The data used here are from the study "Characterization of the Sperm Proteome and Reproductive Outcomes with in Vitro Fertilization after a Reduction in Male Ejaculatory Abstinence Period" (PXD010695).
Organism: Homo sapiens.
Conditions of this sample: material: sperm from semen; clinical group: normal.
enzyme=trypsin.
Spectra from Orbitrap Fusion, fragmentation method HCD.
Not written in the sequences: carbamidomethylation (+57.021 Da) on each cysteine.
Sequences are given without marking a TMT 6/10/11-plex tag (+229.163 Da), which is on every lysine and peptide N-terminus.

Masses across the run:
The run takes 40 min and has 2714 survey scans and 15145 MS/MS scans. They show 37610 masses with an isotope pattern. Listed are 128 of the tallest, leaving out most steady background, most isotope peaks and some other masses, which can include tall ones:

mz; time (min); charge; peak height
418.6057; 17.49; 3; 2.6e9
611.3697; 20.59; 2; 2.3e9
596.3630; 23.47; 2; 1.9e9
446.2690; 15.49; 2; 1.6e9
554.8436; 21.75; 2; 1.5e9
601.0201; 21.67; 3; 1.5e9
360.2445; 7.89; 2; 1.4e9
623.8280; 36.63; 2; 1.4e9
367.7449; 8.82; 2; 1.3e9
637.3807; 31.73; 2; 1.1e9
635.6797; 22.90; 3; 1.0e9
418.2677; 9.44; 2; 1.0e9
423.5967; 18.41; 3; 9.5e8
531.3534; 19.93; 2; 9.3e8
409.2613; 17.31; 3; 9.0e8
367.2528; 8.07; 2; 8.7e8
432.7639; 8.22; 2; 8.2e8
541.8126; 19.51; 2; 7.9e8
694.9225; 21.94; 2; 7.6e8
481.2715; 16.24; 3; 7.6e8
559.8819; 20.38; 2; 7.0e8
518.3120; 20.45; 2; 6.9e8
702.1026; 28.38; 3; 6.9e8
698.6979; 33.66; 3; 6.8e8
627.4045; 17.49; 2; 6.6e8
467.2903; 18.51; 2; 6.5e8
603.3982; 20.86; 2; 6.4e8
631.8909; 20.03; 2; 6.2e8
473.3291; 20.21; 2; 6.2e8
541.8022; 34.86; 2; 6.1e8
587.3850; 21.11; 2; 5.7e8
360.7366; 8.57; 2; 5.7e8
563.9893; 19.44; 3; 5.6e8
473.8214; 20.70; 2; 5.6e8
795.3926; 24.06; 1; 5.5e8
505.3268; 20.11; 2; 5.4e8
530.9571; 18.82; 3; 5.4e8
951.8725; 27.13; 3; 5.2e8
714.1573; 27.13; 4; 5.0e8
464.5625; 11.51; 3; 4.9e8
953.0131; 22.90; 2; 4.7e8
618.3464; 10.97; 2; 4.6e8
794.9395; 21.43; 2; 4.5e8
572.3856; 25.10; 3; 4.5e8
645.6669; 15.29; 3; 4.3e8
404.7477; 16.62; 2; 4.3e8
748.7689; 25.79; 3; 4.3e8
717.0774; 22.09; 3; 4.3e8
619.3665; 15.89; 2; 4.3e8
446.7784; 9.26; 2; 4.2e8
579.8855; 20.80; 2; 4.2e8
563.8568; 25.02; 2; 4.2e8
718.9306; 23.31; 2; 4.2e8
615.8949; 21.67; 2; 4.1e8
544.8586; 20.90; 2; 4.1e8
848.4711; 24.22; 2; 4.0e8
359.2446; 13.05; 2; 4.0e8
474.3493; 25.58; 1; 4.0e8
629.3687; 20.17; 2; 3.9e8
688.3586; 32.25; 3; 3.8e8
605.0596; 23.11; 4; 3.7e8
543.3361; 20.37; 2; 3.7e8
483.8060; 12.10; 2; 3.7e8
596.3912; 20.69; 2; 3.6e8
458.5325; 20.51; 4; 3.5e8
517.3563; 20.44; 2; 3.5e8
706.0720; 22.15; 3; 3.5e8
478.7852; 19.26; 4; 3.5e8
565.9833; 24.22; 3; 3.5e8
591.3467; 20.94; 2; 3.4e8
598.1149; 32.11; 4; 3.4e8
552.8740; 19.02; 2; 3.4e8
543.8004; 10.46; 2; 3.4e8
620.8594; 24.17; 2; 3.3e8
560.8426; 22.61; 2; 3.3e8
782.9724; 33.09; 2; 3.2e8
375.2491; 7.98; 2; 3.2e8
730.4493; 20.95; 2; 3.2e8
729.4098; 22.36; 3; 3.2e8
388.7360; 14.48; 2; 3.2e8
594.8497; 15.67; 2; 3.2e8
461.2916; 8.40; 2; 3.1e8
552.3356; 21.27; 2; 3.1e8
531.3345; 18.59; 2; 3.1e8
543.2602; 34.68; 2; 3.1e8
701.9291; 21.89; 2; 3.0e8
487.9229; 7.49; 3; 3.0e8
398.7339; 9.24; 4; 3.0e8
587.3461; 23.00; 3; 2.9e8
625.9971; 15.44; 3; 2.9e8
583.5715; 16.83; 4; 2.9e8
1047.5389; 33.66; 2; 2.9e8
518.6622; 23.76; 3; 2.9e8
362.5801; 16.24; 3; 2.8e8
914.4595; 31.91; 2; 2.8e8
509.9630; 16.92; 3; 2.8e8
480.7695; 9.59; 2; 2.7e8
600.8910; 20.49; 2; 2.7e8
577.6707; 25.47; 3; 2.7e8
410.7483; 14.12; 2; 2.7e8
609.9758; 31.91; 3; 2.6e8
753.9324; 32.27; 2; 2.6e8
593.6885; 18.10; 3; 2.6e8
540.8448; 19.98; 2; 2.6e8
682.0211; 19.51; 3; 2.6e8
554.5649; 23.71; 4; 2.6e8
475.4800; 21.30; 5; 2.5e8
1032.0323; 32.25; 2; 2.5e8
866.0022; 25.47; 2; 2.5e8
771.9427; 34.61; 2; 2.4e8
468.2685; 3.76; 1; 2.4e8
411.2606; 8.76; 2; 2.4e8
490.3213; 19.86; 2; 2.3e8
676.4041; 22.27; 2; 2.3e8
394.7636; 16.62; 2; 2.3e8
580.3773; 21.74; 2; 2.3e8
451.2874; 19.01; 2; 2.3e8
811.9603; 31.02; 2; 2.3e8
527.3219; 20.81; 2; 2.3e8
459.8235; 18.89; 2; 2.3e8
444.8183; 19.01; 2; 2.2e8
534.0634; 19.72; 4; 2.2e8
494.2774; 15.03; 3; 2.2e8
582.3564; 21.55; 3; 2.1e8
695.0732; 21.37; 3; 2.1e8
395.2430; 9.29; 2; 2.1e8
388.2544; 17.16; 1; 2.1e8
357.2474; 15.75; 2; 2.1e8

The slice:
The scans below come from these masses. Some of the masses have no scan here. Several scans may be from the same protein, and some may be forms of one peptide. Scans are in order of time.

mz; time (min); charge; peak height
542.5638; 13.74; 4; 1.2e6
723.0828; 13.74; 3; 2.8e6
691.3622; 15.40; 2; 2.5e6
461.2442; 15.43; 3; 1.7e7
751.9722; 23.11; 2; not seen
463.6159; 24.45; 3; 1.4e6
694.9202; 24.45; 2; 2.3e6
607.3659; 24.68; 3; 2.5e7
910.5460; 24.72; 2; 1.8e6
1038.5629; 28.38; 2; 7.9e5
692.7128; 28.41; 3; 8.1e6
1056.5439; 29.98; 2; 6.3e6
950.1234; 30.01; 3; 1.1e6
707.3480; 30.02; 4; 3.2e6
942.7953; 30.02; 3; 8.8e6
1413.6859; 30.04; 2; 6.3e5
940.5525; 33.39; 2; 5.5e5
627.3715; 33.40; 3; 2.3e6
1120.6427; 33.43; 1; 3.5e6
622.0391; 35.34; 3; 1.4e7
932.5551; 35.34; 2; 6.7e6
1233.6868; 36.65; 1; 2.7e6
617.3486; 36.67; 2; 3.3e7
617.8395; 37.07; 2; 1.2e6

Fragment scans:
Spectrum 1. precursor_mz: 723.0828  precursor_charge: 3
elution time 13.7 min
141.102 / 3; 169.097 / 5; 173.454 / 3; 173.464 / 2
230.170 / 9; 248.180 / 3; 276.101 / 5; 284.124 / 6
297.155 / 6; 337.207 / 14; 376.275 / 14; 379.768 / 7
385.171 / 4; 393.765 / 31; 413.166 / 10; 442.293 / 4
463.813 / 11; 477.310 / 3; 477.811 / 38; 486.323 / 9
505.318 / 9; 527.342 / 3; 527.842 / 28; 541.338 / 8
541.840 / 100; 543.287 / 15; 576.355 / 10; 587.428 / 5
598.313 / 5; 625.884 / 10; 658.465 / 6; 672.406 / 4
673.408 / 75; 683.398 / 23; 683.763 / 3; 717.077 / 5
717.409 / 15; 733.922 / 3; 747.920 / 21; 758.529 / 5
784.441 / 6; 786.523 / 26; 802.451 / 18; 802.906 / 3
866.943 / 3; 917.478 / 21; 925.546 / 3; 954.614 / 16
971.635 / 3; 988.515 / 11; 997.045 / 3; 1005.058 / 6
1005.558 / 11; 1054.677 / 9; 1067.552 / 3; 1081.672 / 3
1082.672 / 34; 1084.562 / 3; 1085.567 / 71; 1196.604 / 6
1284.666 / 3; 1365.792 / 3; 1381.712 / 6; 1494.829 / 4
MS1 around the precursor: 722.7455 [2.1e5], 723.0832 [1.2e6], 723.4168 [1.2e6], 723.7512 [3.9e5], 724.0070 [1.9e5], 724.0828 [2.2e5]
Peak labels: y1 at 376.275, y2 at 505.318, y3 at 576.355, y4 at 673.408, y4^2+ at 337.207, y5 at 802.451, y6 at 917.478, y7 at 988.515, y8 at 1085.567, y8^2+ at 543.287, y10 at 1284.666, y11 at 1381.712, b1 at 587.428, b2 at 658.465, b3 at 786.523, b3^2+ at 393.765, b4^2+ at 442.293, b5 at 954.614, b5^2+ at 477.811, b6 at 1082.672, b6^2+ at 541.840, b8^2+ at 625.884, b9 at 1365.792, b9^2+ at 683.398, b10 at 1494.829, b10^2+ at 747.920, y5-H2O at 784.441, y8-H2O at 1067.552, y9-NH3 at 1196.604, y9-H2O^2+ at 598.313, a3 at 758.529, a6 at 1054.677, precursor-H2O^3+ at 717.077, precursor-NH3^3+ at 717.409, PA-CO internal at 141.102, PA internal at 169.097, PAD internal at 284.124, AQP internal at 297.155, PADE internal at 413.166, tag ion at 230.170
Assignment: KAQPAQPADEPAEK
Estimated confidence: confident
Competing matches: -

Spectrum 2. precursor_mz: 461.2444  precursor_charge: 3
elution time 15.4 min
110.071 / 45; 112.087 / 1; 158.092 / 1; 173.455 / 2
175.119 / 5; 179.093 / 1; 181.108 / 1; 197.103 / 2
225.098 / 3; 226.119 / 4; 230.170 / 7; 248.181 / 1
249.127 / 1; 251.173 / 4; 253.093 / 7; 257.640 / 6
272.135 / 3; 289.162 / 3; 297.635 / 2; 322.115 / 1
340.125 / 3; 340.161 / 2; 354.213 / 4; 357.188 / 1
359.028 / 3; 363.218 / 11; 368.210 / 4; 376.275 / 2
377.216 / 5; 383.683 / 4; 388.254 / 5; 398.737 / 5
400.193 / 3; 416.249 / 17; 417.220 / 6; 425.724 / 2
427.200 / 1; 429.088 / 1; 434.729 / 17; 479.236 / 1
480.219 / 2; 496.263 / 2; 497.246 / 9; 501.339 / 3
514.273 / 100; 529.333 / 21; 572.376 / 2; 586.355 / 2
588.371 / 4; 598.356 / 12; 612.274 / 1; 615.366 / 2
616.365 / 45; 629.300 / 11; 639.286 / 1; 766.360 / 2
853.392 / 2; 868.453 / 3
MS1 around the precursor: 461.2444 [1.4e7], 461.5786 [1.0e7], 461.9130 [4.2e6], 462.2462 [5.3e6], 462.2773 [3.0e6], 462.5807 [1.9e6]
Peak labels: y1 at 175.119, y2 at 289.162, y3 at 417.220, y4 at 514.273, y4^2+ at 257.640, y5 at 629.300, y6 at 766.360, y6^2+ at 383.683, y7 at 853.392, y7^2+ at 427.200, b1 at 416.249, b2 at 529.333, b3 at 616.365, b4^2+ at 377.216, b5 at 868.453, b5^2+ at 434.729, y1-NH3 at 158.092, y2-NH3 at 272.135, y3-NH3 at 400.193, y4-H2O at 496.263, y4-NH3 at 497.246, y4-NH3^2+ at 249.127, y5-NH3 at 612.274, b3-H2O at 598.356, b4-H2O^2+ at 368.210, b5-H2O^2+ at 425.724, a1 at 388.254, a2 at 501.339, a3 at 588.371, SH-CO internal at 197.103, SH internal at 225.098, PQ internal at 226.119, HD internal at 253.093, SHD-H2O internal at 322.115, SHD internal at 340.125, PQN internal at 340.161, imm(H) at 110.071, imm(R-NH3) at 112.087, tag ion at 230.170
Assignment: WISHDPQNR
Estimated confidence: confident
Competing matches: -

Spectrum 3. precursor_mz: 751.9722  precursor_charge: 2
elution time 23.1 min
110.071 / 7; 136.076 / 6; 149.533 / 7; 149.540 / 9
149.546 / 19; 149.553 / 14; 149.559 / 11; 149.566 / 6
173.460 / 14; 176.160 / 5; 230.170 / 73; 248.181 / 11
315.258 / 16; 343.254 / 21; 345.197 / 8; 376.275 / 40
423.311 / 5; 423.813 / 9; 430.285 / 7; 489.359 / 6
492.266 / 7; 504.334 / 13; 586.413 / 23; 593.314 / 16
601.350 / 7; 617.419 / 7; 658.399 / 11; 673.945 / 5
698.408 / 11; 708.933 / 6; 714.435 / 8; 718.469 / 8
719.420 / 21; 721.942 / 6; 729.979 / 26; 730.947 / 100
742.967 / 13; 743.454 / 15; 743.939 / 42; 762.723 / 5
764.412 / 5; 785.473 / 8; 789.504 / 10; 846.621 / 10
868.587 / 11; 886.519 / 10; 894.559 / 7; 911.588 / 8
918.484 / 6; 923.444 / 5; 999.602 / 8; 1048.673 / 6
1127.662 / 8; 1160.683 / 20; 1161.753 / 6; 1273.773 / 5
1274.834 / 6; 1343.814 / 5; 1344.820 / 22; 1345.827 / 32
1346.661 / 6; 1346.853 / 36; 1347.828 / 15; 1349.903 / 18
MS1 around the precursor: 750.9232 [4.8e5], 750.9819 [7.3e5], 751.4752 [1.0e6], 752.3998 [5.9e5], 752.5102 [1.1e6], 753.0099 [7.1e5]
Peak labels: y1 at 376.275, y2 at 504.334, y3 at 617.419, y4 at 718.469, y5 at 789.504, y9 at 1160.683, b1 at 343.254, b2 at 430.285, b4 at 601.350, b5 at 714.435, b6 at 785.473, b7 at 886.519, b8 at 999.602, b9 at 1127.662, a1 at 315.258, precursor-H2O^2+ at 742.967, precursor-NH3^2+ at 743.454, tag ion at 230.170
Assignment: ISGNLATIQK
Estimated confidence: confident
Competing matches: -

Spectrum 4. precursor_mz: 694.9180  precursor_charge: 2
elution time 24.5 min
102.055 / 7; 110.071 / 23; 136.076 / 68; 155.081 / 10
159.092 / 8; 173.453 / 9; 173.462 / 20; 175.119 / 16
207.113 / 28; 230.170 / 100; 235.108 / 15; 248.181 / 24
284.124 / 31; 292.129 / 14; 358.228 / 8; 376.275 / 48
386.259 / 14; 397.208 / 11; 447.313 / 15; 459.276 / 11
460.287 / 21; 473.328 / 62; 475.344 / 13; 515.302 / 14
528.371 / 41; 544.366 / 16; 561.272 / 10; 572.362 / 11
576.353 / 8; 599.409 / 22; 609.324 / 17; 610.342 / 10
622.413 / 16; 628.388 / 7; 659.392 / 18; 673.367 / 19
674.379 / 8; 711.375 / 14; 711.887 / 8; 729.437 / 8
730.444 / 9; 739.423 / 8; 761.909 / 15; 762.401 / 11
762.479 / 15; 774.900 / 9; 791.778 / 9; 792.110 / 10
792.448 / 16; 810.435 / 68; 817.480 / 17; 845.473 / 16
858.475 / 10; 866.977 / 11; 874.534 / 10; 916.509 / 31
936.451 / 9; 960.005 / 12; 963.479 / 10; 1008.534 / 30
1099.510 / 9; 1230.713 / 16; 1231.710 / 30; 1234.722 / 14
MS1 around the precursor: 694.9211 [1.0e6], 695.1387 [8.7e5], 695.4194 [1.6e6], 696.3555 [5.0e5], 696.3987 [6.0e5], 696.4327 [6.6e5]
Peak labels: y1 at 376.275, y2 at 473.328, y3 at 544.366, y4 at 730.444, y5 at 817.480, b2 at 358.228, b3 at 459.276, b4 at 572.362, b5 at 659.392, b6 at 845.473, b7 at 916.509, imm(W) at 159.092, tag ion at 230.170
Assignment: GATLSWAPK
Estimated confidence: confident
Competing matches: -

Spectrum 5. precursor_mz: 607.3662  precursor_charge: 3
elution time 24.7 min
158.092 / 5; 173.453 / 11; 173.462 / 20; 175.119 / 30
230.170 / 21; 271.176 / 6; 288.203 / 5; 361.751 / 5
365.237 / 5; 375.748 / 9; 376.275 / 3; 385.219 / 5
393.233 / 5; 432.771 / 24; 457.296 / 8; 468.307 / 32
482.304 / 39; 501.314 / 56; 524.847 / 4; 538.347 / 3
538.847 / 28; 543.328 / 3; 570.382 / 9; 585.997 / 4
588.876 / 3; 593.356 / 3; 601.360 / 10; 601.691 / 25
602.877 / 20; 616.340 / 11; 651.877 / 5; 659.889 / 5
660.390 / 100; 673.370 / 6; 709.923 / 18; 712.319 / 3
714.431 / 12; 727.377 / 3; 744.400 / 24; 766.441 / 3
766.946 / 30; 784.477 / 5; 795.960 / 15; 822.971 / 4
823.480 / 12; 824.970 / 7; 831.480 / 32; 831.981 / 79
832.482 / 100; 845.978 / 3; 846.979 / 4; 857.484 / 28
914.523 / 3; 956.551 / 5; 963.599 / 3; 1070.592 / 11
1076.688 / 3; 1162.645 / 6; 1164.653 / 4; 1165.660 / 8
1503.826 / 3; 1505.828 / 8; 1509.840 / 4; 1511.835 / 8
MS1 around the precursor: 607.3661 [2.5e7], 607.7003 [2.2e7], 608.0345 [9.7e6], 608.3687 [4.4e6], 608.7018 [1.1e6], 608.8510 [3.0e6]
Peak labels: y1 at 175.119, y2 at 288.203, y4 at 501.314, y5 at 616.340, y6 at 744.400, y7 at 857.484, y8 at 956.551, y9 at 1070.592, y10^2+ at 714.431, b1 at 393.233, b2^2+ at 375.748, b3^2+ at 432.771, b4 at 963.599, b4^2+ at 482.304, b5 at 1076.688, b5^2+ at 538.847, b6^2+ at 602.877, b7^2+ at 660.390, b8^2+ at 709.923, b9^2+ at 766.946, b10^2+ at 823.480, y1-NH3 at 158.092, y2-NH3 at 271.176, y3-NH3 at 385.219, y6-NH3 at 727.377, b7-NH3^2+ at 651.877, a1 at 365.237, precursor-H2O^3+ at 601.360, precursor-NH3^3+ at 601.691, tag ion at 230.170
Assignment: YKNVLQDVNLR
Estimated confidence: confident
Competing matches: -

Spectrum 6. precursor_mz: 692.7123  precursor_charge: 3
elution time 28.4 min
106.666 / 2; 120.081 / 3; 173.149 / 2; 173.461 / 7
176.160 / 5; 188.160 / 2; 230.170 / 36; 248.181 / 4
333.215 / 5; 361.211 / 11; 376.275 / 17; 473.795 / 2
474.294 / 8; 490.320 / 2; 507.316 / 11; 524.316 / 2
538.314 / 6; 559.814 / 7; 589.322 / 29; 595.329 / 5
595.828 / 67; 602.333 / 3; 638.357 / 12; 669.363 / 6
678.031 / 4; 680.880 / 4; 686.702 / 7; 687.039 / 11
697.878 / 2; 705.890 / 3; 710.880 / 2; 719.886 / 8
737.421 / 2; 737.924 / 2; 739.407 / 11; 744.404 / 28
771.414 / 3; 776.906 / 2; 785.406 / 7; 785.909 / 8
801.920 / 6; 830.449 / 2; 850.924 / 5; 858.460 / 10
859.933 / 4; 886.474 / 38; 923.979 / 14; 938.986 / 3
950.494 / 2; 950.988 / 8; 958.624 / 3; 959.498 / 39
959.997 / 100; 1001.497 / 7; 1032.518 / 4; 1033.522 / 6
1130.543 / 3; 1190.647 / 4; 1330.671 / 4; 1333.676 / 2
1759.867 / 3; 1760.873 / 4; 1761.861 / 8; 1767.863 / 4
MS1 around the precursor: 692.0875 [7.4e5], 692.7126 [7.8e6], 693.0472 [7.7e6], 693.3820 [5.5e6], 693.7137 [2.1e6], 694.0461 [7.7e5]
Peak labels: y1 at 376.275, y2 at 507.316, y3 at 638.357, y4 at 739.407, y5 at 886.474, y6 at 1001.497, y7 at 1130.543, y8^2+ at 744.404, y9^2+ at 801.920, y10^2+ at 858.460, b1 at 361.211, b2 at 474.294, b3 at 589.322, b4^2+ at 473.795, b5^2+ at 538.314, b6 at 1190.647, b6^2+ at 595.828, b7^2+ at 669.363, b8^2+ at 719.886, b9^2+ at 785.406, b10^2+ at 850.924, b8-H2O^2+ at 710.880, a1 at 333.215, precursor-H2O^3+ at 686.702, precursor-NH3^3+ at 687.039, DKE internal at 602.333, imm(F) at 120.081, tag ion at 230.170, b9^2+ M+1 at 785.909
Assignment: MLDKEDFTMMK
Estimated confidence: confident
Competing matches: -

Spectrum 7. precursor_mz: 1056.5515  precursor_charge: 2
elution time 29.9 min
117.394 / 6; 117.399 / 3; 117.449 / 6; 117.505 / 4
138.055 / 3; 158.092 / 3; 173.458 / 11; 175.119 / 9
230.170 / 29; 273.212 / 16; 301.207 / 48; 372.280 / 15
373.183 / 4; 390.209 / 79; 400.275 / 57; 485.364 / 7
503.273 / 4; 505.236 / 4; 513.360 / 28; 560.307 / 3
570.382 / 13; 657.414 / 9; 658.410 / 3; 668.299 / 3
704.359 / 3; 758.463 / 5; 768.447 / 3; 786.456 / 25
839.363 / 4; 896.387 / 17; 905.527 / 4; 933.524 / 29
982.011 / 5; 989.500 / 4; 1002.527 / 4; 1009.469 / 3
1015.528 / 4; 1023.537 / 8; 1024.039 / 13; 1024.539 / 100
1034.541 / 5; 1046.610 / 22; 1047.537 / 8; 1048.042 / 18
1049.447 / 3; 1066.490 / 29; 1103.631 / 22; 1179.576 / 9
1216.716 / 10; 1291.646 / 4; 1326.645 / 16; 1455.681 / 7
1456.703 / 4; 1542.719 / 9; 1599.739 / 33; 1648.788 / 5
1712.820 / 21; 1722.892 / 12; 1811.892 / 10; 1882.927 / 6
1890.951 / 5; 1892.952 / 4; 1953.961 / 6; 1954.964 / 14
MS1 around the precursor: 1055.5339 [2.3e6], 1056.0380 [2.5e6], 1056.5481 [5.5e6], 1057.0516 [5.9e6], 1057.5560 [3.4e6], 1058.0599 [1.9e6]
Peak labels: y1 at 175.119, y4 at 390.209, y5 at 505.236, y6 at 668.299, y8 at 839.363, y9 at 896.387, y10 at 1009.469, y11 at 1066.490, y12 at 1179.576, y13 at 1326.645, y14 at 1455.681, y15 at 1542.719, y16 at 1599.739, y17 at 1712.820, y18 at 1811.892, b1 at 301.207, b2 at 400.275, b3 at 513.360, b4 at 570.382, b5 at 657.414, b6 at 786.456, b7 at 933.524, b8 at 1046.610, b9 at 1103.631, b10 at 1216.716, b15 at 1722.892, y1-NH3 at 158.092, y4-NH3 at 373.183, b6-H2O at 768.447, a1 at 273.212, a2 at 372.280, a3 at 485.364, a6 at 758.463, a7 at 905.527, precursor-H2O^2+ at 1047.537, precursor-NH3^2+ at 1048.042, tag ion at 230.170
Assignment: AVIGSEFIGIGGNYDGTGR
Estimated confidence: confident
Competing matches: -

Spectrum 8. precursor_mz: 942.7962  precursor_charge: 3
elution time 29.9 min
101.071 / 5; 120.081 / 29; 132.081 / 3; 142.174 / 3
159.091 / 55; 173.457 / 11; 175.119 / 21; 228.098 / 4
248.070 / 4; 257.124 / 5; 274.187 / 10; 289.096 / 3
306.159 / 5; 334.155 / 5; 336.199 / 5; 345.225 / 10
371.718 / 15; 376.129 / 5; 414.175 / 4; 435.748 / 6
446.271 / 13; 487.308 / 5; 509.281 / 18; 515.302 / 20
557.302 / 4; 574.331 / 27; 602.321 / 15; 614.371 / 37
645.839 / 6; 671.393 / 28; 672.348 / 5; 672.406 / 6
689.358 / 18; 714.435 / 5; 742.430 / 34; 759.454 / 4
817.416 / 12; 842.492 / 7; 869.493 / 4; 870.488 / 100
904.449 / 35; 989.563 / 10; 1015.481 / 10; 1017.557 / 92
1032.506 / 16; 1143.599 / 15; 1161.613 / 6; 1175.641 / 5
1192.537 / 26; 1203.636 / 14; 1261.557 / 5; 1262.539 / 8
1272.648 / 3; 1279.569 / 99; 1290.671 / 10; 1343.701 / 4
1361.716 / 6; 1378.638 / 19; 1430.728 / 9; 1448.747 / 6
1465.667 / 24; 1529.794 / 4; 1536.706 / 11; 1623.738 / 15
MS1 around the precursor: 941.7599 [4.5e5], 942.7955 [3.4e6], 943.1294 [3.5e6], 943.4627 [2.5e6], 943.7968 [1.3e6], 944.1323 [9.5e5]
Peak labels: y1 at 175.119, y2 at 274.187, y3 at 345.225, y4 at 446.271, y5 at 574.331, y6 at 689.358, y7 at 817.416, y8 at 904.449, y9 at 1032.506, y10 at 1192.537, y11 at 1279.569, y12 at 1378.638, y13 at 1465.667, y14 at 1536.706, y15 at 1623.738, b3 at 515.302, b4 at 614.371, b5 at 671.393, b6 at 742.430, b7 at 870.488, b8 at 1017.557, b9 at 1203.636, b10 at 1290.671, b11 at 1361.716, b12 at 1448.747, y5-NH3 at 557.302, y9-NH3 at 1015.481, y11-H2O at 1261.557, y11-NH3 at 1262.539, b10-H2O at 1272.648, b11-H2O at 1343.701, b12-H2O at 1430.728, b13-H2O at 1529.794, a3 at 487.308, a6 at 714.435, a7 at 842.492, a8 at 989.563, a9 at 1175.641, SC internal at 248.070, GAQ internal at 257.124, CQ internal at 289.096, FW-CO internal at 306.159, FW internal at 334.155, SCQ internal at 376.129, imm(Q) at 101.071, imm(F) at 120.081, imm(W) at 159.091
Assignment: DGLVGAQFWSASVSCQSQDQTAVR
Estimated confidence: confident
Competing matches: -

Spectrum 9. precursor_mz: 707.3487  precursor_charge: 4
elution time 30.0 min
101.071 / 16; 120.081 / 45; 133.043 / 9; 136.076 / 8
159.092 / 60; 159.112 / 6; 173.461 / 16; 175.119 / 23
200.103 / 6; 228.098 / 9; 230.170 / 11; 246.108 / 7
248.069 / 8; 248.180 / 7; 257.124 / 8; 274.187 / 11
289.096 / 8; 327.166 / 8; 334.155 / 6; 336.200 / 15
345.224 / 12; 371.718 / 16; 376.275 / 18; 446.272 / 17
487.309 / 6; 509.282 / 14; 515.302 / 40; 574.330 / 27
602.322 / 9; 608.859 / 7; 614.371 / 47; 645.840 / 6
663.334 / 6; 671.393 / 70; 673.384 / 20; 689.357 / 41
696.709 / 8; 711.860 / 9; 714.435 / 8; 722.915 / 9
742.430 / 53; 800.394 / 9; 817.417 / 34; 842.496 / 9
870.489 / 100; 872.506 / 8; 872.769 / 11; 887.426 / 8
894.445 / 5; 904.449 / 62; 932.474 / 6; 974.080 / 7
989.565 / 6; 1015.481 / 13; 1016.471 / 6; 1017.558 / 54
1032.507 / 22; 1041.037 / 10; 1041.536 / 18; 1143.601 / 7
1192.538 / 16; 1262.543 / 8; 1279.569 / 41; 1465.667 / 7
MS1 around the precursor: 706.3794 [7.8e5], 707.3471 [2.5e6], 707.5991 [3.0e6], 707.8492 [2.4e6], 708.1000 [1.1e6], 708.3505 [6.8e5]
Same neutral mass as scan 8, at another charge and at about the same time. Shared peaks include scan 8's y5, y6, y7, y8, y9, y10, y11 and y13.
Peak labels: y1 at 175.119, y2 at 274.187, y3 at 345.224, y4 at 446.272, y5 at 574.330, y6 at 689.357, y7 at 817.417, y8 at 904.449, y9 at 1032.507, y10 at 1192.538, y11 at 1279.569, y13 at 1465.667, b3 at 515.302, b4 at 614.371, b5 at 671.393, b6 at 742.430, b7 at 870.489, b8 at 1017.558, y7-NH3 at 800.394, y8-NH3 at 887.426, y9-NH3 at 1015.481, y11-NH3 at 1262.543, a3 at 487.309, a6 at 714.435, a7 at 842.496, a8 at 989.565, AQ internal at 200.103, SAS-H2O internal at 228.098, SAS internal at 246.108, SC internal at 248.069, GAQ internal at 257.124, CQ internal at 289.096, FW internal at 334.155, imm(Q) at 101.071, imm(F) at 120.081, imm(C(cam)) at 133.043, imm(W) at 159.092, tag ion at 230.170
Assignment: DGLVGAQFWSASVSCQSQDQTAVR
Estimated confidence: confident
Competing matches: -

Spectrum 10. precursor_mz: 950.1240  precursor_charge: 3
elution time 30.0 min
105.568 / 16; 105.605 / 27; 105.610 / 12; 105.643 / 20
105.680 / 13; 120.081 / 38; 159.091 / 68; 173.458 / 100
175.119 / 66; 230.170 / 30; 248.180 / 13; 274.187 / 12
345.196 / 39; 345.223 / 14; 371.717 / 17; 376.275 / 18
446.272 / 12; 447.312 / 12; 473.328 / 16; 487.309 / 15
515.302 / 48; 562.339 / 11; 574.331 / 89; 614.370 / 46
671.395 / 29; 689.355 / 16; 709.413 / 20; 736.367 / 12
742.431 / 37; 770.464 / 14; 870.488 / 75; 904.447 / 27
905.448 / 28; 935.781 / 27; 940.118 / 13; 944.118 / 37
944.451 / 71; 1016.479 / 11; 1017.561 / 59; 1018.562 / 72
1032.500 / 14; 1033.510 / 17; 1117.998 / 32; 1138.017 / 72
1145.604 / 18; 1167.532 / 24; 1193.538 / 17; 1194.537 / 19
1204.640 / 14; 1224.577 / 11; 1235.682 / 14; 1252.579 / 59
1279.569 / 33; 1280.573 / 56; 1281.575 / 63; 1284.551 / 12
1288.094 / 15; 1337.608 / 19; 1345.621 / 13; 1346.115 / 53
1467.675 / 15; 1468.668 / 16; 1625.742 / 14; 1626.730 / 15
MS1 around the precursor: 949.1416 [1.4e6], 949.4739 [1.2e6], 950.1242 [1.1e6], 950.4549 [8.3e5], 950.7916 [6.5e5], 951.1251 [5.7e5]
Peak labels: no assignments
Assignment: not identified

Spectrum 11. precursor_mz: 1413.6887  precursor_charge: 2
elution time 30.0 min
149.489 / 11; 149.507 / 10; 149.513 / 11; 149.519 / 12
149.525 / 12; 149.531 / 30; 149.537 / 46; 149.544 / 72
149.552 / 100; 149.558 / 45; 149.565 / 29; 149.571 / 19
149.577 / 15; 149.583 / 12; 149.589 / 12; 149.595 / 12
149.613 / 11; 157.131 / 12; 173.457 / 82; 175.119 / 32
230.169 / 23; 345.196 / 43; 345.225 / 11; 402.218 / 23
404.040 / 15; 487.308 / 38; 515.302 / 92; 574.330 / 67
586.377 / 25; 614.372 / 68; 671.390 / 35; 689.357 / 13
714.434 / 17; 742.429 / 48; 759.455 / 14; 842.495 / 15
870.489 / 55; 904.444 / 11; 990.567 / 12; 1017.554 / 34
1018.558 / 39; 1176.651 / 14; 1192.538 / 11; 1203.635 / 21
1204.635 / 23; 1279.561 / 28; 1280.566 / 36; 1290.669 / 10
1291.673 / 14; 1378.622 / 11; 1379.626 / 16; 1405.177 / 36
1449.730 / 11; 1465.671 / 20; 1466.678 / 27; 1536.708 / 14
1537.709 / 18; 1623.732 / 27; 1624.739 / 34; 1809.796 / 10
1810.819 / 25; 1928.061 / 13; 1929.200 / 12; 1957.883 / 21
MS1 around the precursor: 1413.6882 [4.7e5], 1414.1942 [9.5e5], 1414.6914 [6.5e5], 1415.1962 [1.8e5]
The same neutral mass as scan 9, in a different charge state and at about the same time. Shared peaks include scan 9's y1, y3, y5, y6, y8, y10, y11 and y13.
Peak labels: y1 at 175.119, y3 at 345.225, y5 at 574.330, y6 at 689.357, y8 at 904.444, y10 at 1192.538, y11 at 1279.561, y13 at 1465.671, y14 at 1536.708, y15 at 1623.732, b1 at 345.196, b2 at 402.218, b3 at 515.302, b4 at 614.372, b5 at 671.390, b6 at 742.429, b7 at 870.489, b8 at 1017.554, b9 at 1203.635, b10 at 1290.669, a3 at 487.308, a4 at 586.377, a6 at 714.434, a7 at 842.495, precursor-NH3^2+ at 1405.177, tag ion at 230.169, b8 M+1 at 1018.558, b9 M+1 at 1204.635, y11 M+1 at 1280.566, b10 M+1 at 1291.673, y13 M+1 at 1466.678, y14 M+1 at 1537.709, y15 M+1 at 1624.739
Assignment: DGLVGAQFWSASVSCQSQDQTAVR
Estimated confidence: confident
Competing matches: -

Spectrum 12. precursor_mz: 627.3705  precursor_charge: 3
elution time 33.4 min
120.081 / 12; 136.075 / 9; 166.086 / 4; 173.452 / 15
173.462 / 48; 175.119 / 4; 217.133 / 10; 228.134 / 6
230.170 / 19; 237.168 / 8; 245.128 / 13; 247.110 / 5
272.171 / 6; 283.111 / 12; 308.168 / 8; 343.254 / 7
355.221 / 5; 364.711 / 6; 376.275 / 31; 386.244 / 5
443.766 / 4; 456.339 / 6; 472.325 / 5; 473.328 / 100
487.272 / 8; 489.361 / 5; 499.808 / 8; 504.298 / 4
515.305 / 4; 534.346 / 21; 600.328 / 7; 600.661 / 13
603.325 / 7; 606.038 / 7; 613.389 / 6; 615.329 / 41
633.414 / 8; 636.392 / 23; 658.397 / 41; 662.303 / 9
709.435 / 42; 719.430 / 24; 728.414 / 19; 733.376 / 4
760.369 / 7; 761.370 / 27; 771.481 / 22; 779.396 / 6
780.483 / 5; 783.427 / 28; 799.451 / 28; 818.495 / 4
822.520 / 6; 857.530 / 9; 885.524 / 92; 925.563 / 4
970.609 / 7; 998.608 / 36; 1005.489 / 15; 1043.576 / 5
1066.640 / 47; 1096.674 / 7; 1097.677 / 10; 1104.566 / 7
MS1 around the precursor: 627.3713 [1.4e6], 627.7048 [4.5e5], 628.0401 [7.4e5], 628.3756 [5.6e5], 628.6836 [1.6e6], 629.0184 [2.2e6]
Peak labels: y1 at 376.275, y2 at 473.328, y2^2+ at 237.168, y3 at 636.392, y4 at 783.427, b1 at 343.254, b2 at 456.339, b4 at 658.397, b5 at 771.481, b6 at 885.524, b7 at 998.608, b8 at 1097.677, y4-CH4SO at 719.430, y5-CH4SO at 818.495, a6 at 857.530, a7 at 970.609, precursor-CH4SO^3+ at 606.038, LN internal at 228.134, VM(+15.99) internal at 247.110, imm(Y) at 136.075, tag ion at 230.170
Assignment: ILSDLNLVM(+15.99)YPK
Estimated confidence: confident
Competing matches: -

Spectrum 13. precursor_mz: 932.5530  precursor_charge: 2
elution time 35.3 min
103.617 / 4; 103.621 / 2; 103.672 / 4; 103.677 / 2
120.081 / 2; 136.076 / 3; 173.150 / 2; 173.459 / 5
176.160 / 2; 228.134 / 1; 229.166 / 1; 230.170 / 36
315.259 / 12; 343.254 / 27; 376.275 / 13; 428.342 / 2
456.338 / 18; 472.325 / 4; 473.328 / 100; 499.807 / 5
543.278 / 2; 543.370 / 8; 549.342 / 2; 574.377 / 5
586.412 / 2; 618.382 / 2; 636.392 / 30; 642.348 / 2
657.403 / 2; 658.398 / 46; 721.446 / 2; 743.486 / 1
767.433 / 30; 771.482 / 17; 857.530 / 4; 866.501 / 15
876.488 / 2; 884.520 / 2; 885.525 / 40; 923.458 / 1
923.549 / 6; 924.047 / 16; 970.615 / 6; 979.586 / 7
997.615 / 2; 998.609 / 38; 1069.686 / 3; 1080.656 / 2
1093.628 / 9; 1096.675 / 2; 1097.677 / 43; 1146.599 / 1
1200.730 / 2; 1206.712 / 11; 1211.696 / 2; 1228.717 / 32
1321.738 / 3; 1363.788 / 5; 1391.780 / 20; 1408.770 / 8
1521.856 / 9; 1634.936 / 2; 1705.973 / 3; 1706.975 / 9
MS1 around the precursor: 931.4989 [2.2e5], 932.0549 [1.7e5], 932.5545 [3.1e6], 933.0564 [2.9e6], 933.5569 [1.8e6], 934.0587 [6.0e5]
Against scan 12, the neutral mass is about 16.00 Da lighter. The peaks in common include that scan's b4, b5, b6, b7, b8, y1, y2 and y3. Moved by the same mass: scan 12's y4 to 767.433.
Peak labels: y1 at 376.275, y2 at 473.328, y3 at 636.392, y4 at 767.433, y5 at 866.501, y6 at 979.586, y7 at 1093.628, y8 at 1206.712, y9 at 1321.738, y10 at 1408.770, y11 at 1521.856, b1 at 343.254, b2 at 456.338, b3 at 543.370, b4 at 658.398, b5 at 771.482, b6 at 885.525, b7 at 998.609, b8 at 1097.677, b9 at 1228.717, b10 at 1391.780, y3-H2O at 618.382, b8-NH3 at 1080.656, b9-NH3 at 1211.696, a1 at 315.259, a2 at 428.342, a5 at 743.486, a6 at 857.530, a7 at 970.615, a8 at 1069.686, a9 at 1200.730, a10 at 1363.788, precursor-H2O^2+ at 923.549, precursor-NH3^2+ at 924.047, LN internal at 228.134, imm(Y) at 136.076, tag ion at 230.170
Assignment: ILSDLNLVMYPK
Estimated confidence: confident
Competing matches: -

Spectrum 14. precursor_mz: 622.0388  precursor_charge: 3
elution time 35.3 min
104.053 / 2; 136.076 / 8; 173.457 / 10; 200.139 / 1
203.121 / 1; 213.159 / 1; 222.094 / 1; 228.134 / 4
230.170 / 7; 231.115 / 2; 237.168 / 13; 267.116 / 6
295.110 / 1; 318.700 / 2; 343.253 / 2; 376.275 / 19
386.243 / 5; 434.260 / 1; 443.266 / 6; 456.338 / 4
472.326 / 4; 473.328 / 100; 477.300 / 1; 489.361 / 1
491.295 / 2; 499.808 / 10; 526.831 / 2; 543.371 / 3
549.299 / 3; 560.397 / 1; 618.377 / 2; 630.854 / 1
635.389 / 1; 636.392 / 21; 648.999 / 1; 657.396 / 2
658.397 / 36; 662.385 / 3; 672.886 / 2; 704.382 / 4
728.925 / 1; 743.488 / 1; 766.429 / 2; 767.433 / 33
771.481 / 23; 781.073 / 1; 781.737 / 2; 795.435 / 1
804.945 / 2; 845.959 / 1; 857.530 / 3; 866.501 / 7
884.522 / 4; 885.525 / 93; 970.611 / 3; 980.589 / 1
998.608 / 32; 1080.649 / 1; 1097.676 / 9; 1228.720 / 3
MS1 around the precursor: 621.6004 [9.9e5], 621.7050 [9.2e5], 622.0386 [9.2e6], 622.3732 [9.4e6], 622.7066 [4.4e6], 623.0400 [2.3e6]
Same neutral mass as scan 13, at another charge and at about the same time. Shared peaks include scan 13's b7, b8, b9, y1, y2, y3, y4 and y5.
Peak labels: y1 at 376.275, y2 at 473.328, y2^2+ at 237.168, y3 at 636.392, y3^2+ at 318.700, y4 at 767.433, y5 at 866.501, b1 at 343.253, b2 at 456.338, b3 at 543.371, b4 at 658.397, b5 at 771.481, b6 at 885.525, b7 at 998.608, b8 at 1097.676, b9 at 1228.720, y3-H2O at 618.377, b7-H2O at 980.589, b8-NH3 at 1080.649, a5 at 743.488, a6 at 857.530, a7 at 970.611, LN-CO internal at 200.139, VM-CO internal at 203.121, LV internal at 213.159, LN internal at 228.134, VM internal at 231.115, MY-CO internal at 267.116, MY internal at 295.110, imm(M) at 104.053, imm(Y) at 136.076, tag ion at 230.170
Assignment: ILSDLNLVMYPK
Estimated confidence: confident
Competing matches: -

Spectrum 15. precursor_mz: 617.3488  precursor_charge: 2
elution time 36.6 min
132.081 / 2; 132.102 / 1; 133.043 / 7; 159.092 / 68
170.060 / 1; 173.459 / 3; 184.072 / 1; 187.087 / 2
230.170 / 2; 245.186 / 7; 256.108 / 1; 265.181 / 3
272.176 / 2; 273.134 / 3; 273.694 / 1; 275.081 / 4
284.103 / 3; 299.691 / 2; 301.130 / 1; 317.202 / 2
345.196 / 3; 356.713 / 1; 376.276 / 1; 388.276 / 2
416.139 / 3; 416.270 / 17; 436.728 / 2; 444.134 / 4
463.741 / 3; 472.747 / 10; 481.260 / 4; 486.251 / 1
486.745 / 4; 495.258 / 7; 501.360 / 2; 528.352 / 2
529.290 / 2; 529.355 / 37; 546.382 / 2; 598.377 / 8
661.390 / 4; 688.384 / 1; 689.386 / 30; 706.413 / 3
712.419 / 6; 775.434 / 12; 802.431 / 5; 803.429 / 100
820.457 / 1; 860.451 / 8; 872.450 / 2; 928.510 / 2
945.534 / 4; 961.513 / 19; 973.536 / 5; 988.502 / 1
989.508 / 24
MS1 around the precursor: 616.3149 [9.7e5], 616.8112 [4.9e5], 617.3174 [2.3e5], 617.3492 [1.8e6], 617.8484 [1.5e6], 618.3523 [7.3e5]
Peak labels: y1 at 132.102, y2 at 245.186, b1 at 317.202, b2 at 416.270, b3 at 529.355, b4 at 689.386, b5 at 803.429, b6 at 989.508, a2 at 388.276, a3 at 501.360, a4 at 661.390, a5 at 775.434, a6 at 961.513, NW-CO internal at 273.134, CN internal at 275.081, NW internal at 301.130, imm(C(cam)) at 133.043, imm(W) at 159.092, tag ion at 230.170
Assignment: SVLCNWII
Estimated confidence: confident
Competing matches: -

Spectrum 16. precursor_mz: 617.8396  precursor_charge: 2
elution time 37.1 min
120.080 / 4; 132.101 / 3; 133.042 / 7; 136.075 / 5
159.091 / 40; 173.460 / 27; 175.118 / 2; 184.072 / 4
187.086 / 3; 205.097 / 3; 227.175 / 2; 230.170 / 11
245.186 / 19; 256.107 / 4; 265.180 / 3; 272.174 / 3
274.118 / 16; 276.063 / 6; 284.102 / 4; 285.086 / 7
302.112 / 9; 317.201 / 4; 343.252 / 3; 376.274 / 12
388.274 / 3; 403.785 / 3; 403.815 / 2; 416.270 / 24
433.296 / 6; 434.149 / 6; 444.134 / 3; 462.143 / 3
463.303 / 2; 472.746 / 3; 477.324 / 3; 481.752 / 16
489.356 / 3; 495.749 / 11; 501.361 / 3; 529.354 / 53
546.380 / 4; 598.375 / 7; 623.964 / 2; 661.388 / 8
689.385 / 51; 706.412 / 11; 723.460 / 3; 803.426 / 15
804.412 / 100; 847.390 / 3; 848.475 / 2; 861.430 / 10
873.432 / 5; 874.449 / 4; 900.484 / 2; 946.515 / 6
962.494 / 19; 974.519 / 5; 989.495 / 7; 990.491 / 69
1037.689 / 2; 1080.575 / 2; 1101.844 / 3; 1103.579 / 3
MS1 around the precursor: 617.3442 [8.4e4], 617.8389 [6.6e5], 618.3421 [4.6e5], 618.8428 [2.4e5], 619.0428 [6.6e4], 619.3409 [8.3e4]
Compared with scan 15, the neutral mass is about 0.98 Da heavier. Shared peaks include scan 15's b1, b2, b3, b4, y1 and y2. Moved by the same mass: that scan's b5 to 804.412, b6 to 990.491.
Peak labels: y1 at 132.101, y2 at 245.186, b1 at 317.201, b2 at 416.270, b3 at 529.354, b4 at 689.385, b5 at 804.412, b6 at 990.491, b7 at 1103.579, y2-H2O at 227.175, a2 at 388.274, a3 at 501.361, a4 at 661.388, a6 at 962.494, N(+0.98)W-CO internal at 274.118, CN(+0.98) internal at 276.063, N(+0.98)W internal at 302.112, CN(+0.98)W internal at 462.143, imm(C(cam)) at 133.042, imm(W) at 159.091, tag ion at 230.170
Assignment: SVLCN(+0.98)WII
Estimated confidence: confident
Competing matches: -

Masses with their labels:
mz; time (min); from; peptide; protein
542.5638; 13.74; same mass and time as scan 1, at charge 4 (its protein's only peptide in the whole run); KAQPAQPADEPAEK; PSMA1 (rests on one peptide)
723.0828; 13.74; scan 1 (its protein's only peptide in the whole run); KAQPAQPADEPAEK; PSMA1 (rests on one peptide)
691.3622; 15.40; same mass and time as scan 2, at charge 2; WISHDPQNR; KLHL10
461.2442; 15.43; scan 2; WISHDPQNR; KLHL10
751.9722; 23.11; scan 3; ISGNLATIQK; ARHGAP27
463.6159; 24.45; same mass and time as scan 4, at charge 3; GATLSWAPK; ARHGAP27
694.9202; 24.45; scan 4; GATLSWAPK; ARHGAP27
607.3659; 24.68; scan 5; YKNVLQDVNLR; DPEP3
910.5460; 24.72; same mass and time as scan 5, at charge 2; YKNVLQDVNLR; DPEP3
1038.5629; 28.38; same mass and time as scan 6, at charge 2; MLDKEDFTMMK; GYS1
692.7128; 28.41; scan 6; MLDKEDFTMMK; GYS1
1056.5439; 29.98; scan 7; AVIGSEFIGIGGNYDGTGR; DPEP3
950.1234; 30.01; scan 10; unknown; -
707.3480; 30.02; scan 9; DGLVGAQFWSASVSCQSQDQTAVR; DPEP3
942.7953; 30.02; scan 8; DGLVGAQFWSASVSCQSQDQTAVR; DPEP3
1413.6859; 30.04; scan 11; DGLVGAQFWSASVSCQSQDQTAVR; DPEP3
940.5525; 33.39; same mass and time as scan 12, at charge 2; ILSDLNLVM(+15.99)YPK; CAPZA3
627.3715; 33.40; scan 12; ILSDLNLVM(+15.99)YPK; CAPZA3
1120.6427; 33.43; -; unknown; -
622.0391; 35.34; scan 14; ILSDLNLVMYPK; CAPZA3
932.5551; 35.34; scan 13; ILSDLNLVMYPK; CAPZA3
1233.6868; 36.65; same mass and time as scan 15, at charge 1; SVLCNWII; CAPZA3
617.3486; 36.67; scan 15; SVLCNWII; CAPZA3
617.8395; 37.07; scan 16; SVLCN(+0.98)WII; CAPZA3

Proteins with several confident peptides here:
- Scans 3 and 4: 2 peptides of Rho GTPase-activating protein 27 (ARHGAP27, Q6ZUM4). These scans cover residues 563-571 and 734-743 of its 889 residues.
- Scans 5, 7, 8, 9 and 11: 3 peptides of Dipeptidase 3 (DPEP3, Q9H4B8). These scans cover residues 108-118, 132-155 and 347-365 of its 488 residues.
- Scans 12, 13, 14, 15 and 16: 2 peptides of F-actin-capping protein subunit alpha-3 (CAPZA3, Q96KX2). These scans cover residues 272-283 and 292-299 of its 299 residues.